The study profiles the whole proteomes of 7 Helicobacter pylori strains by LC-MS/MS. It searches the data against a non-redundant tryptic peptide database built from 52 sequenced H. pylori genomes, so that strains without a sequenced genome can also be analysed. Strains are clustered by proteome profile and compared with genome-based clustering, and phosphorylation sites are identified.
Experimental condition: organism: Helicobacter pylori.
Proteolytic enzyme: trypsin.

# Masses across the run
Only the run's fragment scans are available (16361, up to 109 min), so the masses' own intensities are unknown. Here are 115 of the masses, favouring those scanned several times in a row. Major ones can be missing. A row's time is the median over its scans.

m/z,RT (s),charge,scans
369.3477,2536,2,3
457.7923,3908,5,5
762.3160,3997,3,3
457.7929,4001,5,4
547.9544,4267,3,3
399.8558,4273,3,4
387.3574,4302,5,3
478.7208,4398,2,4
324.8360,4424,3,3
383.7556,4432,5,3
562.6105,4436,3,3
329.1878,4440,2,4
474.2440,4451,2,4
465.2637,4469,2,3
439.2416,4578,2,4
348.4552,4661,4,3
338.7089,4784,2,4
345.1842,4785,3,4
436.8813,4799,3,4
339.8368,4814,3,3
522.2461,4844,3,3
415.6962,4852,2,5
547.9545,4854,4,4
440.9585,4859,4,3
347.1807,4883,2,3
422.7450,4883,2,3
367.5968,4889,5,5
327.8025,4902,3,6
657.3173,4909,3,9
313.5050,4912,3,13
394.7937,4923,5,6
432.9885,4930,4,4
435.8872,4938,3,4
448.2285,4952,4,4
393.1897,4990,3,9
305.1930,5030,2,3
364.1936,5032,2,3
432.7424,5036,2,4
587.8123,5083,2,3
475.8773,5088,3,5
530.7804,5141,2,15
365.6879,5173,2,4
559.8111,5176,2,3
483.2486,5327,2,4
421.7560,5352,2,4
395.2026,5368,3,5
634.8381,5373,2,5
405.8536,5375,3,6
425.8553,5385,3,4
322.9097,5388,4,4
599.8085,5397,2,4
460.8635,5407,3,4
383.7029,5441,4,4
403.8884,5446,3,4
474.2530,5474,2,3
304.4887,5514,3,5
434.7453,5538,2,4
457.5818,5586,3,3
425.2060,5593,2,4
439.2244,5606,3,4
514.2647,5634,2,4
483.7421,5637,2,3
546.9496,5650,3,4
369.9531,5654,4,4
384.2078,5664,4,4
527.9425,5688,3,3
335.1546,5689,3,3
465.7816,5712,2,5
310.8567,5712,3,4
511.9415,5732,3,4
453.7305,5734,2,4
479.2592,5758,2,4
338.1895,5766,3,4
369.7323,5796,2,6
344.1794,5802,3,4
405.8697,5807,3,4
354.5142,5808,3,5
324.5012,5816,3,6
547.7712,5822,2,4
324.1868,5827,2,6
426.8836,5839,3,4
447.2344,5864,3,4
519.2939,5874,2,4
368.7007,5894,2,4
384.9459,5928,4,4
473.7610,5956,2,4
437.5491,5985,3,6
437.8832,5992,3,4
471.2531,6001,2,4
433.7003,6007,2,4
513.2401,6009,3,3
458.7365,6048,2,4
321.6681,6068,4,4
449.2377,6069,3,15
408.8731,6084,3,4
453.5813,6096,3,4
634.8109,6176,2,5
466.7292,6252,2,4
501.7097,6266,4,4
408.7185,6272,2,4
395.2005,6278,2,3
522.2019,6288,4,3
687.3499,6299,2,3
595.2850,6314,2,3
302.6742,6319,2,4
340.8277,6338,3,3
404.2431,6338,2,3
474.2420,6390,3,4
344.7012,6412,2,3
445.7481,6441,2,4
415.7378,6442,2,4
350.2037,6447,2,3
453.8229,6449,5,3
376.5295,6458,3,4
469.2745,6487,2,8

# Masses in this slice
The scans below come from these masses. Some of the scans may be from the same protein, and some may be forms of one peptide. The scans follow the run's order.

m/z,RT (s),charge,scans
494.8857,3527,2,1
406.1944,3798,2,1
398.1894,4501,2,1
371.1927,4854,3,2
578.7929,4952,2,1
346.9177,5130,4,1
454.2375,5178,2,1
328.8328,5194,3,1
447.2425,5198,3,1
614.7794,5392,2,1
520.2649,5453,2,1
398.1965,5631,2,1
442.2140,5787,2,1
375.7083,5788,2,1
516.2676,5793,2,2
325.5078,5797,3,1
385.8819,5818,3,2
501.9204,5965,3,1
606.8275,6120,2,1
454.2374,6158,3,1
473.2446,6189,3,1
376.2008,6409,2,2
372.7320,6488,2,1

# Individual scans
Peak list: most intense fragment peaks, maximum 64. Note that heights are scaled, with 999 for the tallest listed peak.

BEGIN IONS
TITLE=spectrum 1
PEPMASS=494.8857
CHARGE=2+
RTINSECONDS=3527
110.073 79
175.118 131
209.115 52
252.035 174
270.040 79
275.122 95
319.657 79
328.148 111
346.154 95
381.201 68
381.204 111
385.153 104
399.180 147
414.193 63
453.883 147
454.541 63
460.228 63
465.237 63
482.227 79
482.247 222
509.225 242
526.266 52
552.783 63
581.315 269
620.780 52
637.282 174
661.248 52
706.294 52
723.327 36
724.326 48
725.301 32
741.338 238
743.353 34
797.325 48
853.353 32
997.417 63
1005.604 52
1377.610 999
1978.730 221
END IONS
What it could be: no confident match

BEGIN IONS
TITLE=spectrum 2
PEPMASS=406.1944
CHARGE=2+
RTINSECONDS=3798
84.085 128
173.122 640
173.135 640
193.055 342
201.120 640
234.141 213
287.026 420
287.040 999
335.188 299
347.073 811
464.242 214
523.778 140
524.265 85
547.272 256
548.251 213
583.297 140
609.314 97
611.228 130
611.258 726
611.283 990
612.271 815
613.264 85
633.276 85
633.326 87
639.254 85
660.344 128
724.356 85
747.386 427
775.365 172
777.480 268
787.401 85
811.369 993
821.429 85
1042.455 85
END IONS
What it could be:
#1 SLM(+15.99)ETSK (strong, 90%)
Annotated peaks:
611.26,y5
201.12,b2
335.19,y3
464.24,y4
234.14,y2
660.34,y6-CH4SO
724.36,y6

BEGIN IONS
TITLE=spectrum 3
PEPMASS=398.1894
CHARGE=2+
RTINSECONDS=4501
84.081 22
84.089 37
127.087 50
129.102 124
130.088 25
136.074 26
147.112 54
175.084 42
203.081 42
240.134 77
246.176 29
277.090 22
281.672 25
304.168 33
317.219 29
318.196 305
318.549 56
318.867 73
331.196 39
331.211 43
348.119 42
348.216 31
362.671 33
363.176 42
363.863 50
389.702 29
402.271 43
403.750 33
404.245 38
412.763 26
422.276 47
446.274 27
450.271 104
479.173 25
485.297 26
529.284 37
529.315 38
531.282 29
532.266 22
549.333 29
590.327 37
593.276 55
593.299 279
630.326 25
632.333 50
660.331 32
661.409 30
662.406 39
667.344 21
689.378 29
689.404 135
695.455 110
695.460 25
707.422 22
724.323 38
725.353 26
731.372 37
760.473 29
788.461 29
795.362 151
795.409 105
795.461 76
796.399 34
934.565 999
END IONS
What it could be:
#1 AMM(+15.99)EAVK (strong, 90%)
Annotated peaks:
593.30,y5
129.10,y1-H2O
147.11,y1
203.08,b2
724.32,y6
362.67,y6^2
660.33,y6-CH4SO
317.22,y3
130.09,y1-NH3
84.08,immonium K-NH3

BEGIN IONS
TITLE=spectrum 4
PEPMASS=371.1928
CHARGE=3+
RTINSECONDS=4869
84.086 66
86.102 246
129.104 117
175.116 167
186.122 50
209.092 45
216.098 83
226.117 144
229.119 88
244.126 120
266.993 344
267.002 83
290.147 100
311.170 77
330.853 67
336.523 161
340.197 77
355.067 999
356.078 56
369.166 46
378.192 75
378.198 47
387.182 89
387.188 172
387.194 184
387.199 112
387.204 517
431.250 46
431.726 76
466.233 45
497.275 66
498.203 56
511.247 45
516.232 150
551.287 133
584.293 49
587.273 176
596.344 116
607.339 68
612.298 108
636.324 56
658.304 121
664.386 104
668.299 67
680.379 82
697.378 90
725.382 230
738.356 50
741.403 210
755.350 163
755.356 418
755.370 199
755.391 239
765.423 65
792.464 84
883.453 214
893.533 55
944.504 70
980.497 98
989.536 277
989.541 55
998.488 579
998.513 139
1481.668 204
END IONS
What it could be:
#1 IDKPAAEPDR (very strong, 99%)
Annotated peaks:
998.49,y9
725.38,b7
883.45,y8
755.37,y7
587.27,y5
175.12,y1
516.23,y4
658.30,y6
596.34,b6
387.20,y3
290.15,y2
980.50,y9-H2O
229.12,b2
378.19,y7^2
738.36,y7-NH3

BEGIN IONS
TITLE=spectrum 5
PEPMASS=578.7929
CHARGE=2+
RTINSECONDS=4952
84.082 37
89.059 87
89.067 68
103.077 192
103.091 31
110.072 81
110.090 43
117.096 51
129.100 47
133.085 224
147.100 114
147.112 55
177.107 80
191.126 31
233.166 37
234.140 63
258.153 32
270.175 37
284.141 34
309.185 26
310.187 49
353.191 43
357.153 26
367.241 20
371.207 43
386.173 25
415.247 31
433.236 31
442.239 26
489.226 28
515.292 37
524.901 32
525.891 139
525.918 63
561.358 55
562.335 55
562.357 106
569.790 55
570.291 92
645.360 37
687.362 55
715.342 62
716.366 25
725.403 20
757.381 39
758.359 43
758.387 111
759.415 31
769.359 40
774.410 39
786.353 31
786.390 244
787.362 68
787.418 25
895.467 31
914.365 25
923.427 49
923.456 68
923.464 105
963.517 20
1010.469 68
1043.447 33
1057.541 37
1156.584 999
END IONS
What it could be:
#1 (+57.02)-RVESWAHSK (very weak, 35%)
#2 RVE(+57.02)SWAHSK (very weak, 10%)
Annotated peaks, assuming the first:
1156.58,precursor
786.39,b6
758.39,a6
570.29,precursor-NH3^2
110.07,immonium H
923.46,b7
1010.47,b8
715.34,b5
147.11,y1
569.79,precursor-H2O^2
129.10,y1-H2O
353.19,y3-H2O
371.21,y3
769.36,b6-NH3
442.24,b3

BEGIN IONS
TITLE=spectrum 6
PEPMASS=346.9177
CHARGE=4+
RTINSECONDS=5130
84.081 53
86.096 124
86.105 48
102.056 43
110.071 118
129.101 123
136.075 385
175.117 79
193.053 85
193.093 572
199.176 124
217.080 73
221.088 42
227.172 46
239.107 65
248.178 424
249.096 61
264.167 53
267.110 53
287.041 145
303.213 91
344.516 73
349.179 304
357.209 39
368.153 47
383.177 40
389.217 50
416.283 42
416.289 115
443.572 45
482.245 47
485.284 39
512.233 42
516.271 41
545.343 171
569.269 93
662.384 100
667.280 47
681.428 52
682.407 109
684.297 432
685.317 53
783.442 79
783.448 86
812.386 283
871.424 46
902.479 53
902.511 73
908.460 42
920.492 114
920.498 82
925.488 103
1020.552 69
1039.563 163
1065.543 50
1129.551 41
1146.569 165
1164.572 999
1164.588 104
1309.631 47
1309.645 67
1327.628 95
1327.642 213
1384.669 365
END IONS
What it could be:
#1 GYDEHTHELKR (very strong, 99%)
Annotated peaks:
1164.57,y9
193.09,a2
136.08,immonium Y
1327.64,y10
545.34,y4
1146.57,y9-H2O
86.10,immonium L/I
110.07,immonium H
682.41,y5
303.21,y2
783.45,y6
920.50,y7
175.12,y1
902.51,y7-H2O
249.10,int(EH-H2O)
84.08,immonium K-NH3
267.11,int(EH)
264.17,y4-H2O^2
368.15,int(EHT)
1309.63,y10-H2O
102.06,immonium E
221.09,b2
516.27,y8-H2O^2

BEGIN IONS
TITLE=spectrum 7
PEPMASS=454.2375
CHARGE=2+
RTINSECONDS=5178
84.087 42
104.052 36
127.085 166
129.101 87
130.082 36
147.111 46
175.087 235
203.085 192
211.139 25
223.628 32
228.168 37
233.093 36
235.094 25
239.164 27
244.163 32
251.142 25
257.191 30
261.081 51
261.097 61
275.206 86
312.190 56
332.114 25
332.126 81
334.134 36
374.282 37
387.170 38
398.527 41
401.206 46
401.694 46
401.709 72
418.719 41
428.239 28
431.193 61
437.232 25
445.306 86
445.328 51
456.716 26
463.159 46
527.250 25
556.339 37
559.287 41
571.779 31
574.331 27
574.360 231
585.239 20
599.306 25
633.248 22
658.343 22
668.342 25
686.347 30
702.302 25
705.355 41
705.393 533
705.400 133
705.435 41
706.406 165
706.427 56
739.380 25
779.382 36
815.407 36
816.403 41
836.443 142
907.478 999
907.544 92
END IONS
Relative to scan 3, this peptide measures about 112.10 Da heavier. Shared peaks include that scan's b2 and y1. Shifted by that mass, divided by the ion's charge: scan 3's y5 to 705.39 (y6 here), y6^2 to 418.72 (y7^2 here).
What it could be:
#1 AMMEAVKK (very strong, 99%)
Annotated peaks:
705.39,y6
175.09,a2
574.36,y5
203.09,b2
836.44,y7
129.10,y1-H2O
445.31,y4
275.21,y2
332.13,int(MEA)
431.19,int(MEAV)
147.11,y1
463.16,b4
418.72,y7^2
374.28,y3
556.34,y5-H2O
104.05,immonium M

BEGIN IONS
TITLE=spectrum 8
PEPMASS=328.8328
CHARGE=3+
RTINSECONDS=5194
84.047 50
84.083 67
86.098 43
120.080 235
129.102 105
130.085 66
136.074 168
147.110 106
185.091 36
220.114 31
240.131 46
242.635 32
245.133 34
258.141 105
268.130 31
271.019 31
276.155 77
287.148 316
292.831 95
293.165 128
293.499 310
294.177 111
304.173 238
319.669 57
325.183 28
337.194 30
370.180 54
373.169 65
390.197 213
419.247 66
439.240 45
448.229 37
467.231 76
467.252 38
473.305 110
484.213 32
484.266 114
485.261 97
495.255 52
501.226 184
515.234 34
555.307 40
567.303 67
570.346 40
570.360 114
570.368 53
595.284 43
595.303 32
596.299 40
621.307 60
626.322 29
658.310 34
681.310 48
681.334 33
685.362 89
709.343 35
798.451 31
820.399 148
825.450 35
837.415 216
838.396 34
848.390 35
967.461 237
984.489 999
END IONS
What it could be:
#1 FRYQNEK (very strong, 99%)
Annotated peaks:
984.49,precursor
287.15,b2-NH3
304.17,b2
120.08,immonium F
837.42,y6
390.20,y3
501.23,y4-NH3
136.07,immonium Y
820.40,y6-NH3
147.11,y1
129.10,y1-H2O
258.14,y2-H2O
276.16,y2
467.23,b3
567.30,a4
130.09,y1-NH3
373.17,y3-NH3
681.31,y5
439.24,a3
448.23,int(RYQ)
709.34,b5
838.40,b6
595.30,b4

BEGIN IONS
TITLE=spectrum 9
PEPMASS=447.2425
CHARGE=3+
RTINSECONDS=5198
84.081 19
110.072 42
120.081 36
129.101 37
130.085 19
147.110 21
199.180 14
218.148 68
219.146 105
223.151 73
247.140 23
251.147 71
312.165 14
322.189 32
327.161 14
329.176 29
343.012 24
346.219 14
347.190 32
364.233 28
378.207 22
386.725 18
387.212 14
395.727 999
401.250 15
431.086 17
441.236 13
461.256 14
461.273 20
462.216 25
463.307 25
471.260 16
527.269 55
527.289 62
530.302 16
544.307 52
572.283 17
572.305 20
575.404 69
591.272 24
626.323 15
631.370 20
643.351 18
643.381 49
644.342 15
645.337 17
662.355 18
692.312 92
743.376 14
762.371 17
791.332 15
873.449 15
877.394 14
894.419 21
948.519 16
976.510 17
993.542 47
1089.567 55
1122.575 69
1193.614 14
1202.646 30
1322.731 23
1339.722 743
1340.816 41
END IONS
What it could be:
#1 HILVK(+57.02)TEDEAK (strong, 85%)
Annotated peaks:
1339.72,precursor
692.31,y6
223.15,b4-H2O^2
251.15,b2
1122.58,b9
218.15,y2
1089.57,y9
993.54,b8
110.07,immonium H
129.10,y1-H2O
347.19,y3
1202.65,y10
329.18,y3-H2O
364.23,b3
463.31,b4
462.22,y4
591.27,y5
147.11,y1
84.08,immonium K-NH3
130.09,y1-NH3
976.51,y8
346.22,b3-H2O
1193.61,b10
441.24,precursor-H2O^3

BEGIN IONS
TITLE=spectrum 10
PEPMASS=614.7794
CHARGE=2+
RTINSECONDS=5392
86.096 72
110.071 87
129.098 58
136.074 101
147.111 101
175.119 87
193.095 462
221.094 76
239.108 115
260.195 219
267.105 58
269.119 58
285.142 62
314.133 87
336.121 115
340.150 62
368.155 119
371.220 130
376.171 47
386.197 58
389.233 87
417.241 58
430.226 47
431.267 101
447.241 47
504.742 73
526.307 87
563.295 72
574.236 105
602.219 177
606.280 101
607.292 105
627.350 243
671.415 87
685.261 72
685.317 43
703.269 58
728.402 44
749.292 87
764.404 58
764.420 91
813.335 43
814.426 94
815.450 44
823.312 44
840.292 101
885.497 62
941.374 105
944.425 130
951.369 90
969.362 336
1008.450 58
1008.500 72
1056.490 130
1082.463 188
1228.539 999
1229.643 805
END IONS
Relative to scan 6, the neutral mass is about 156.10 Da lighter. The peaks in common include scan 6's b2. Moved by the same mass: that scan's y2 to 147.11 (y1 here), y5 to 526.31 (y4 here), y6 to 627.35 (y5 here), y7 to 764.40 (y6 here).
What it could be:
#1 GYDEHTHELK (very strong, 99%)
Annotated peaks:
193.10,a2
969.36,b8
627.35,y5
260.20,y2
1082.46,b9
602.22,b5
368.16,int(EHT)
336.12,b3
941.37,a8
136.07,immonium Y
147.11,y1
606.28,precursor-NH3^2
951.37,b8-H2O
526.31,y4
110.07,immonium H
389.23,y3
221.09,b2
504.74,y8^2
86.10,immonium L/I
685.26,b6-H2O
764.40,y6
703.27,b6
376.17,int(HTH)

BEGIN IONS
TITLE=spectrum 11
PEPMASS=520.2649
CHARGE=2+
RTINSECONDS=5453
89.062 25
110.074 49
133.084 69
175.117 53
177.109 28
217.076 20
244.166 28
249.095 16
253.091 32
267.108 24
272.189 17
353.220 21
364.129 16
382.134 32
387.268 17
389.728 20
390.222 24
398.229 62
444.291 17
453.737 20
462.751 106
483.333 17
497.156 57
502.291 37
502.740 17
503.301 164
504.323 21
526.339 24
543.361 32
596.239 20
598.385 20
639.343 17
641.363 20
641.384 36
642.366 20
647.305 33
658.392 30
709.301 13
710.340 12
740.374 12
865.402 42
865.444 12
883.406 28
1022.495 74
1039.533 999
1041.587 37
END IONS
What it could be:
#1 DEHDVLRR (very strong, 99%)
Annotated peaks:
462.75,y7^2
398.23,y6^2
497.16,b4
175.12,y1
110.07,immonium H
865.40,b7
382.13,b3
543.36,y4
658.39,y5
526.34,y4-NH3
453.74,y7-H2O^2
217.08,a2
596.24,b5
641.36,y5-NH3
272.19,y4^2
364.13,b3-H2O
709.30,b6

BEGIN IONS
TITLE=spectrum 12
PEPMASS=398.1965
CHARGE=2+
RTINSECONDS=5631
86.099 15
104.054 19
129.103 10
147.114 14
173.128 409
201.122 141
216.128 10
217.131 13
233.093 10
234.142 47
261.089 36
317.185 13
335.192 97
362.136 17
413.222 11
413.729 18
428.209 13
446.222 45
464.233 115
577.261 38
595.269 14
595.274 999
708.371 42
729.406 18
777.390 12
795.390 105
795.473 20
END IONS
Against scan 2, this peptide measures about 16.00 Da lighter. Shared peaks include scan 2's b2, y2, y3 and y4. Shifted by that mass: that scan's y5 to 595.27, y6 to 708.37.
What it could be:
#1 SLMETSK (very strong, 99%)
Annotated peaks:
595.27,y5
173.13,a2
201.12,b2
464.23,y4
795.39,precursor
335.19,y3
234.14,y2
446.22,y4-H2O
708.37,y6
577.26,y5-H2O
261.09,int(ME)
104.05,immonium M
362.14,int(MET)
86.10,immonium L/I
147.11,y1
317.19,y3-H2O
129.10,y1-H2O
233.09,int(ME-CO)

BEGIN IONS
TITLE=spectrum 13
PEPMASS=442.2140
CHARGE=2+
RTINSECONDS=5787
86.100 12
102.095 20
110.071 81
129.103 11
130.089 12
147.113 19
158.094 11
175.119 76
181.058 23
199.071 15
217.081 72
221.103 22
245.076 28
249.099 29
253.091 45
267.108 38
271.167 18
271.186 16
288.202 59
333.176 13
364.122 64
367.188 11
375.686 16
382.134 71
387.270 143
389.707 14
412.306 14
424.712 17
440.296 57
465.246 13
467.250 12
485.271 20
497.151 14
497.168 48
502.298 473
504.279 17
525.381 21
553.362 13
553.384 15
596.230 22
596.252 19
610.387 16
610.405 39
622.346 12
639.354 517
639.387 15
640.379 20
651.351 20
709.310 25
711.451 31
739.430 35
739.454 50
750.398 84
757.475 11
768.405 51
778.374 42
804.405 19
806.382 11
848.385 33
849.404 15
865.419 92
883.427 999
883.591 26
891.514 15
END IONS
Compared with scan 11, this peptide measures about 156.10 Da lighter. The peaks in common include that scan's b3, b4, b5, b6 and y1. Shifted by that mass: scan 11's y4 to 387.27 (y3 here), y5 to 502.30 (y4 here).
What it could be:
#1 DEHDVLR (very strong, 99%)
Annotated peaks:
883.43,precursor
639.35,y5
502.30,y4
387.27,y3
750.40,y6-H2O
110.07,immonium H
175.12,y1
217.08,a2
382.13,b3
364.12,b3-H2O
288.20,y2
768.41,y6
497.17,b4
253.09,int(HD)
267.11,int(EH)
249.10,int(EH-H2O)
245.08,b2
709.31,b6
596.23,b5
485.27,y4-NH3
465.25,int(HDVL)
158.09,y1-NH3

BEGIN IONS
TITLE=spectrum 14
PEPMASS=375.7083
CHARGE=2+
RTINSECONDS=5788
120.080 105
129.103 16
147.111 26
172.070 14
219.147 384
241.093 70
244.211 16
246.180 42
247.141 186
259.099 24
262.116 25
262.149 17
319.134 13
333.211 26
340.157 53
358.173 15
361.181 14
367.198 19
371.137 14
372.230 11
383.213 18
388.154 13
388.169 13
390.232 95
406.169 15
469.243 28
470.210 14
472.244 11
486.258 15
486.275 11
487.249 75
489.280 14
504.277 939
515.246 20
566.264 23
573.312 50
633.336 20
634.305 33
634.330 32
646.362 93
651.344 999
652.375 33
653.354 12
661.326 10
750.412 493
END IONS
What it could be:
#1 VFNGSVK (very strong, 99%)
Annotated peaks:
651.34,y6
504.28,y5
750.41,precursor
219.15,a2
247.14,b2
120.08,immonium F
390.23,y4
487.25,y5-NH3
241.09,int(NGS-H2O)
246.18,y2
634.33,y6-NH3
147.11,y1
333.21,y3
262.12,int(FN)
259.10,int(NGS)
633.34,y6-H2O
367.20,precursor-NH3^2
406.17,int(FNGS)
361.18,b3
172.07,int(NG)
486.28,y5-H2O
372.23,y4-H2O

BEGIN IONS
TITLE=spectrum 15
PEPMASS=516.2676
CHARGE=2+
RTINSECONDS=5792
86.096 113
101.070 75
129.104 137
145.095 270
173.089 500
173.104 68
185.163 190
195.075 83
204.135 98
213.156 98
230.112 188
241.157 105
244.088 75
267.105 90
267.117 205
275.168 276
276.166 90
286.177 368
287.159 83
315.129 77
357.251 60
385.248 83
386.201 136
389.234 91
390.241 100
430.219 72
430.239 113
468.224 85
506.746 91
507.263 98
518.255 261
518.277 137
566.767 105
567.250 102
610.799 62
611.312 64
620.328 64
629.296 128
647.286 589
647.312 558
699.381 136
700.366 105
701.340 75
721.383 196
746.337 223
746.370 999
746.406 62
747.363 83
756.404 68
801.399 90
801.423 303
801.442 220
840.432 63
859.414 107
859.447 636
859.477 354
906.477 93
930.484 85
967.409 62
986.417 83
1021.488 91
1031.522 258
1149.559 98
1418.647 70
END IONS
What it could be: unknown

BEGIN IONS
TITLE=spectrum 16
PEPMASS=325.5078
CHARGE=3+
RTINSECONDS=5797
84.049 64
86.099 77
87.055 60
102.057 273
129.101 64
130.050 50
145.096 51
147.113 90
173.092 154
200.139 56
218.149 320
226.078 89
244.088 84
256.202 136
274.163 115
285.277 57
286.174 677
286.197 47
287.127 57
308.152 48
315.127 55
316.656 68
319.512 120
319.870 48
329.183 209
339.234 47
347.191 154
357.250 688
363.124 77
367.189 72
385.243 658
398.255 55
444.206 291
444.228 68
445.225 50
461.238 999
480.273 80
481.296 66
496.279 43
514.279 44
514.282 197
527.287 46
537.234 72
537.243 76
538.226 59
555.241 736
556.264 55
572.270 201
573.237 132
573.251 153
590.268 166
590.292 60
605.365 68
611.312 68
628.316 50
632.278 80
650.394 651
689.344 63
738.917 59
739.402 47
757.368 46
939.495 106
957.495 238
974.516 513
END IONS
What it could be:
#1 TALVENEAK (very strong, 99%)
Annotated peaks:
461.24,y4
357.25,a4
286.17,b3
385.24,b4
974.52,precursor
218.15,y2
444.21,y4-NH3
329.18,y3-H2O
572.27,y5-H2O
514.28,b5
590.27,y5
173.09,b2
347.19,y3
573.25,y5-NH3
319.51,precursor-H2O^3
147.11,y1
86.10,immonium L/I
611.31,b6-NH3
129.10,y1-H2O
689.34,y6
87.06,immonium N
287.13,y5-NH3^2
200.14,y2-H2O
315.13,int(NEA)
145.10,a2
757.37,b7
496.28,b5-H2O

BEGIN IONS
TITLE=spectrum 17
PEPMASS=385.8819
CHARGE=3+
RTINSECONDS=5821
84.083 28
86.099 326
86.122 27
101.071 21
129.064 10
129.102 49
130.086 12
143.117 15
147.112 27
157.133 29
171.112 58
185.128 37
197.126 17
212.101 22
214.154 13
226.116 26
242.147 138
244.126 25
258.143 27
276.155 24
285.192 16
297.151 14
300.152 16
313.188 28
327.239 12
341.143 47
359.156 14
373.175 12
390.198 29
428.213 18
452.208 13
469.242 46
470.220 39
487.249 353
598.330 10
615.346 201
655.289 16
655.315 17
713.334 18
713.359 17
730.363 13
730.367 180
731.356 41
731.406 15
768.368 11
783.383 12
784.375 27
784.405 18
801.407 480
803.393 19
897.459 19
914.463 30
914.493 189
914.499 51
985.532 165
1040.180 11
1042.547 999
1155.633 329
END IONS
What it could be:
#1 IGALADKPNEK (very strong, 99%)
Annotated peaks:
1042.55,y10
801.41,y7
487.25,y4
1155.63,precursor
615.35,y5
914.49,y8
730.37,y6
985.53,y9
242.15,b3
171.11,b2
129.10,y1-H2O
341.14,int(PNE)
469.24,y4-H2O
470.22,y4-NH3
185.13,int(AL)
390.20,y3
157.13,int(AL-CO)
313.19,int(GALA)
258.14,y2-H2O
147.11,y1
784.38,y7-NH3
244.13,y4^2
276.16,y2
212.10,int(PN)
101.07,int(GA-CO)
897.46,y8-NH3
713.33,y6-NH3
300.15,int(LAD)
143.12,a2
214.15,a3
130.09,y1-NH3
373.18,y3-NH3
129.06,int(GA)

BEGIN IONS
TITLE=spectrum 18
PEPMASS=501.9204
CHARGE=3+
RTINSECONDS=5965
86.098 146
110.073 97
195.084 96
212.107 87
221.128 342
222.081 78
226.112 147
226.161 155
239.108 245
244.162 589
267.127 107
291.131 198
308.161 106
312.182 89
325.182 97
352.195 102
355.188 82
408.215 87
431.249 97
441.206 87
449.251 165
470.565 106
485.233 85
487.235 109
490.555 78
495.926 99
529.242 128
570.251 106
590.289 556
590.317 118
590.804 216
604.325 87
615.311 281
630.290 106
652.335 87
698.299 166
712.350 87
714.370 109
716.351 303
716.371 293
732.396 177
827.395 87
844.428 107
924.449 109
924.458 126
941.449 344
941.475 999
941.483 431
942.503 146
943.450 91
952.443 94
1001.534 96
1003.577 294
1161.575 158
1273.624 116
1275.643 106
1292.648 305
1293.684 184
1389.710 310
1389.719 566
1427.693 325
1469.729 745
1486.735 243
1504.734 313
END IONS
What it could be:
#1 NPLTHPQTNEQPK (very strong, 99%)
Annotated peaks:
941.48,y8
244.16,y2
590.29,y10^2
1389.71,y12
1292.65,y11
716.35,y6
615.31,y5
449.25,int(PLTH)
1161.58,y10-H2O
86.10,immonium L/I
924.45,y8-NH3
844.43,y7
308.16,y5^2
570.25,int(PQTNE)
1275.64,y11-NH3
352.20,int(LTH)
495.93,precursor-H2O^3
110.07,immonium H
325.18,b3
441.21,int(PQTN)
827.40,y7-NH3

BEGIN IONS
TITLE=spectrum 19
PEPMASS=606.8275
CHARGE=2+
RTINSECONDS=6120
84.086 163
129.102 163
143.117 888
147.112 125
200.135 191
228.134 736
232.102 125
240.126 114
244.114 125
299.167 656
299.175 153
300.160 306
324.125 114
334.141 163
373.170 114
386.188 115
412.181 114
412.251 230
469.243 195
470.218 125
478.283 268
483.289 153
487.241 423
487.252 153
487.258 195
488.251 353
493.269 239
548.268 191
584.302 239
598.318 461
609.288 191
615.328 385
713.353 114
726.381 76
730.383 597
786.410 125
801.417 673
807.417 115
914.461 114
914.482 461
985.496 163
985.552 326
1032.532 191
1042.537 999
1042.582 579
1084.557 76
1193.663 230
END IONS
Relative to scan 17, this peptide measures about 57.02 Da heavier. The peaks in common include scan 17's y1, y4, y6, y7, y8 and y10. Moved by the same mass: that scan's b2 to 228.13.
What it could be:
#1 (+57.02)-IGALADKPNEK (strong, 90%)
Annotated peaks:
1042.54,y10
143.12,a1
228.13,b2
801.42,y7
730.38,y6
598.32,b6
914.48,y8
493.27,y9^2
412.25,b4
469.24,y4-H2O
129.10,y1-H2O
299.18,b3
483.29,b5
487.25,y4
147.11,y1
470.22,y4-NH3
373.17,y3-NH3
713.35,y6-NH3

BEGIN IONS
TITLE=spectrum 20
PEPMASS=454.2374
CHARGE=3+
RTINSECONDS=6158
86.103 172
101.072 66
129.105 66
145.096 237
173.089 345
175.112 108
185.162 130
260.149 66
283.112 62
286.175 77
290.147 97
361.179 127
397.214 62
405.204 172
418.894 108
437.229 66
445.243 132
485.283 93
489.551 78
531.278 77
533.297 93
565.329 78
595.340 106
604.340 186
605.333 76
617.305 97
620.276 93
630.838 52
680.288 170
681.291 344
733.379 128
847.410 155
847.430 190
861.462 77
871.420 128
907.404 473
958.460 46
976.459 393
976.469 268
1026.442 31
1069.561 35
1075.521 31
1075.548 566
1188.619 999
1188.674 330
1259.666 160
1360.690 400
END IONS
Against scan 16, this peptide measures about 386.19 Da heavier. Recurring here: that scan's b2 and b3. Moved by the same mass: that scan's y1 to 533.30 (y4 here), y2 to 604.34 (y5 here), y3 to 733.38 (y6 here), y4 to 847.43 (y7 here), y5 to 976.47 (y8 here).
What it could be:
#1 TALVENEAKTER (very strong, 99%)
Annotated peaks:
1188.62,y10
1075.55,y9
173.09,b2
976.47,y8
145.10,a2
847.43,y7
604.34,y5
405.20,y3
1259.67,y11
733.38,y6
533.30,y4
286.18,b3
958.46,y8-H2O

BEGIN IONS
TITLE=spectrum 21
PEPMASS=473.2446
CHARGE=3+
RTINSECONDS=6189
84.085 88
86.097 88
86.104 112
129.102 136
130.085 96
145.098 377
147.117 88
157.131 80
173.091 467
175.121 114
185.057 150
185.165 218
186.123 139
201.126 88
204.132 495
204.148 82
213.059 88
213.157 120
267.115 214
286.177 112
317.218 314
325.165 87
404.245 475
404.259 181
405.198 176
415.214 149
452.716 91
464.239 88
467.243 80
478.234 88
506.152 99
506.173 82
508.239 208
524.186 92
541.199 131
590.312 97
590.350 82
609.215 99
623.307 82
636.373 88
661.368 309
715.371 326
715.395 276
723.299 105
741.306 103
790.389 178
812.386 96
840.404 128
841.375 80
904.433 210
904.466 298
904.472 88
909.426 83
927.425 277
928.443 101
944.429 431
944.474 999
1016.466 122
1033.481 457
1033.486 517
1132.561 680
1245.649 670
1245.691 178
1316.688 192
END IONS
What it could be:
#1 TALVENEAK(+57.02)TER (weak, 40%)
#2 TALVENEAKTE(+57.02)R (very weak, 30%)
Annotated peaks, assuming the first:
1132.56,y9
1245.65,y10
1033.49,y8
173.09,b2
145.10,a2
661.37,y5
904.43,y7
508.24,y8-H2O^2
1316.69,y11
1016.47,y8-NH3
175.12,y1
286.18,b3
86.10,immonium L/I
467.24,precursor-H2O^3

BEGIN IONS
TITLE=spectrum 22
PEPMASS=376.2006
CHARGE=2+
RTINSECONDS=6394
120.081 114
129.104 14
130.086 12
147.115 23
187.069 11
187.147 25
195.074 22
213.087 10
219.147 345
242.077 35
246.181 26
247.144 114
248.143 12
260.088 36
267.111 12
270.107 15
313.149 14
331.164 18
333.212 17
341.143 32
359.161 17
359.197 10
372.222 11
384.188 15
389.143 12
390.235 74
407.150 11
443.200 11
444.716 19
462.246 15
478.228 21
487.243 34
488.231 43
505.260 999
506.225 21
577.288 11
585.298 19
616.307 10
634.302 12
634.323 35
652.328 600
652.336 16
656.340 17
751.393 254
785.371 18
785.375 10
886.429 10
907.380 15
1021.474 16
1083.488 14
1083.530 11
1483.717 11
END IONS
Compared with scan 14, the neutral mass is about 0.98 Da heavier. Recurring here: that scan's b2, y1, y2, y3 and y4. Shifted by that mass: that scan's y5 to 505.26, y6 to 652.33.
What it could be:
#1 VFN(+0.98)GSVK (very strong, 99%)
Annotated peaks:
505.26,y5
652.33,y6
219.15,a2
751.39,precursor
120.08,immonium F
247.14,b2
390.24,y4
488.23,y5-NH3
260.09,int(N(+0.98)GS)
634.32,y6-H2O
242.08,int(N(+0.98)GS-H2O)
487.24,y5-H2O
246.18,y2
147.12,y1
478.23,a5
506.23,b5
333.21,y3
129.10,y1-H2O
130.09,y1-NH3
372.22,y4-H2O

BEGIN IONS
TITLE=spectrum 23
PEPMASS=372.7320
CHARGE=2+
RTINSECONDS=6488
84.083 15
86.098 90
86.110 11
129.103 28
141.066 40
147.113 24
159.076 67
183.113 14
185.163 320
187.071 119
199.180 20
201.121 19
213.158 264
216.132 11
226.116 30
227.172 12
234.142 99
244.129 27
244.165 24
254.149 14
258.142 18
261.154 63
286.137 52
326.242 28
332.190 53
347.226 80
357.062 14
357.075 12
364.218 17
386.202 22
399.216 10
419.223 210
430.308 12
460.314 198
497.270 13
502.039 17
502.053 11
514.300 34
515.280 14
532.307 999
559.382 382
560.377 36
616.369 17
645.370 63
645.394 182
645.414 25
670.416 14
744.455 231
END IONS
What it could be:
#1 VLLSANK (very strong, 99%)
Annotated peaks:
532.31,y5
185.16,a2
213.16,b2
744.46,precursor
419.22,y4
645.39,y6
159.08,int(SA)
261.15,y2
332.19,y3
141.07,int(SA-H2O)
514.30,y5-H2O
129.10,y1-H2O
326.24,b3
244.13,y2-NH3
147.11,y1
386.20,int(LSAN)
199.18,int(LL-CO)
201.12,int(LS)
258.14,y5-NH3^2
364.22,precursor-NH3^2
515.28,y5-NH3
183.11,int(LS-H2O)
227.17,int(LL)

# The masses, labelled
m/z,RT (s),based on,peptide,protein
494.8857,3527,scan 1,unlabelled,-
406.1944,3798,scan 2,SLM(+15.99)ETSK,Methyl-accepting chemotaxis protein TlpA (A0A238GTA1)
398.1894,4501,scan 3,AMM(+15.99)EAVK,HP_0175 (or a close relative)
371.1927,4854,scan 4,IDKPAAEPDR,bipA
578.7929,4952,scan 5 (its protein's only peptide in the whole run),(+57.02)-RVESWAHSK (only a guess),"Fumarate reductase iron-sulfur subunit (A0AAE7AMT6), if the peptide is right (rests on one peptide)"
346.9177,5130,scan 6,GYDEHTHELKR,L-glutamate gamma-semialdehyde dehydrogenase (A0A6F8ESG6)
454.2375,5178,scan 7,AMMEAVKK,HP_0175 (or a close relative)
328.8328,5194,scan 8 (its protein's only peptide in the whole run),FRYQNEK,infC (rests on one peptide)
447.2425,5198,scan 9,HILVK(+57.02)TEDEAK,HP_0175 (or a close relative)
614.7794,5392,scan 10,GYDEHTHELK,L-glutamate gamma-semialdehyde dehydrogenase (A0A6F8ESG6)
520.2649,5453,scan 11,DEHDVLRR,Ribbon-helix-helix domain-containing protein (A0A0B2DP82)
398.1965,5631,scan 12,SLMETSK,Methyl-accepting chemotaxis protein TlpA (A0A238GTA1)
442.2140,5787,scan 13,DEHDVLR,Ribbon-helix-helix domain-containing protein (A0A0B2DP82)
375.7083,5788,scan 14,VFNGSVK,bipA
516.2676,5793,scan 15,unlabelled,-
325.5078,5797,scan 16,TALVENEAK,HP_0175 (or a close relative)
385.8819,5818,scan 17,IGALADKPNEK,L-glutamate gamma-semialdehyde dehydrogenase (A0A6F8ESG6)
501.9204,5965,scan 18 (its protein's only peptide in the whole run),NPLTHPQTNEQPK,a variant or close relative of Outer membrane protein C (A0AB36KHF4) (rests on one peptide)
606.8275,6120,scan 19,(+57.02)-IGALADKPNEK,L-glutamate gamma-semialdehyde dehydrogenase (A0A6F8ESG6)
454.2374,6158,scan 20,TALVENEAKTER,a variant or close relative of HP_0175
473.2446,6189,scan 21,TALVENEAK(+57.02)TER (only a guess),"a variant or close relative of HP_0175, if the peptide is right"
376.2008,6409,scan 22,VFN(+0.98)GSVK,bipA
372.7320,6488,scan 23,VLLSANK,Methyl-accepting chemotaxis protein TlpA (A0A238GTA1)

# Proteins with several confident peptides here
- Scans 2, 12 and 23: 2 peptides of Methyl-accepting chemotaxis protein TlpA (BCM300_00108, A0A238GTA1). These scans cover residues 211-217 and 515-521 of its 675 residues.
- Scans 3, 7, 9, 16 and 20: 5 peptides of Putative peptidyl-prolyl cis-trans isomerase HP_0175 (HP_0175, P56112) or of its close relatives. Scan 21 may belong here too.
- Scans 4, 14 and 22: 2 peptides of Large ribosomal subunit assembly factor BipA (bipA, O25225). These scans cover residues 129-138 and 225-231 of its 599 residues.
- Scans 6, 10, 17 and 19: 3 peptides of L-glutamate gamma-semialdehyde dehydrogenase (A0A6F8ESG6). These scans cover residues 815-825 and 990-1000 of its 1185 residues.
- Scans 11 and 13: 2 peptides of Ribbon-helix-helix domain-containing protein (C2R72_02080, A0A0B2DP82). These scans cover residues 33-40 of its 81 residues.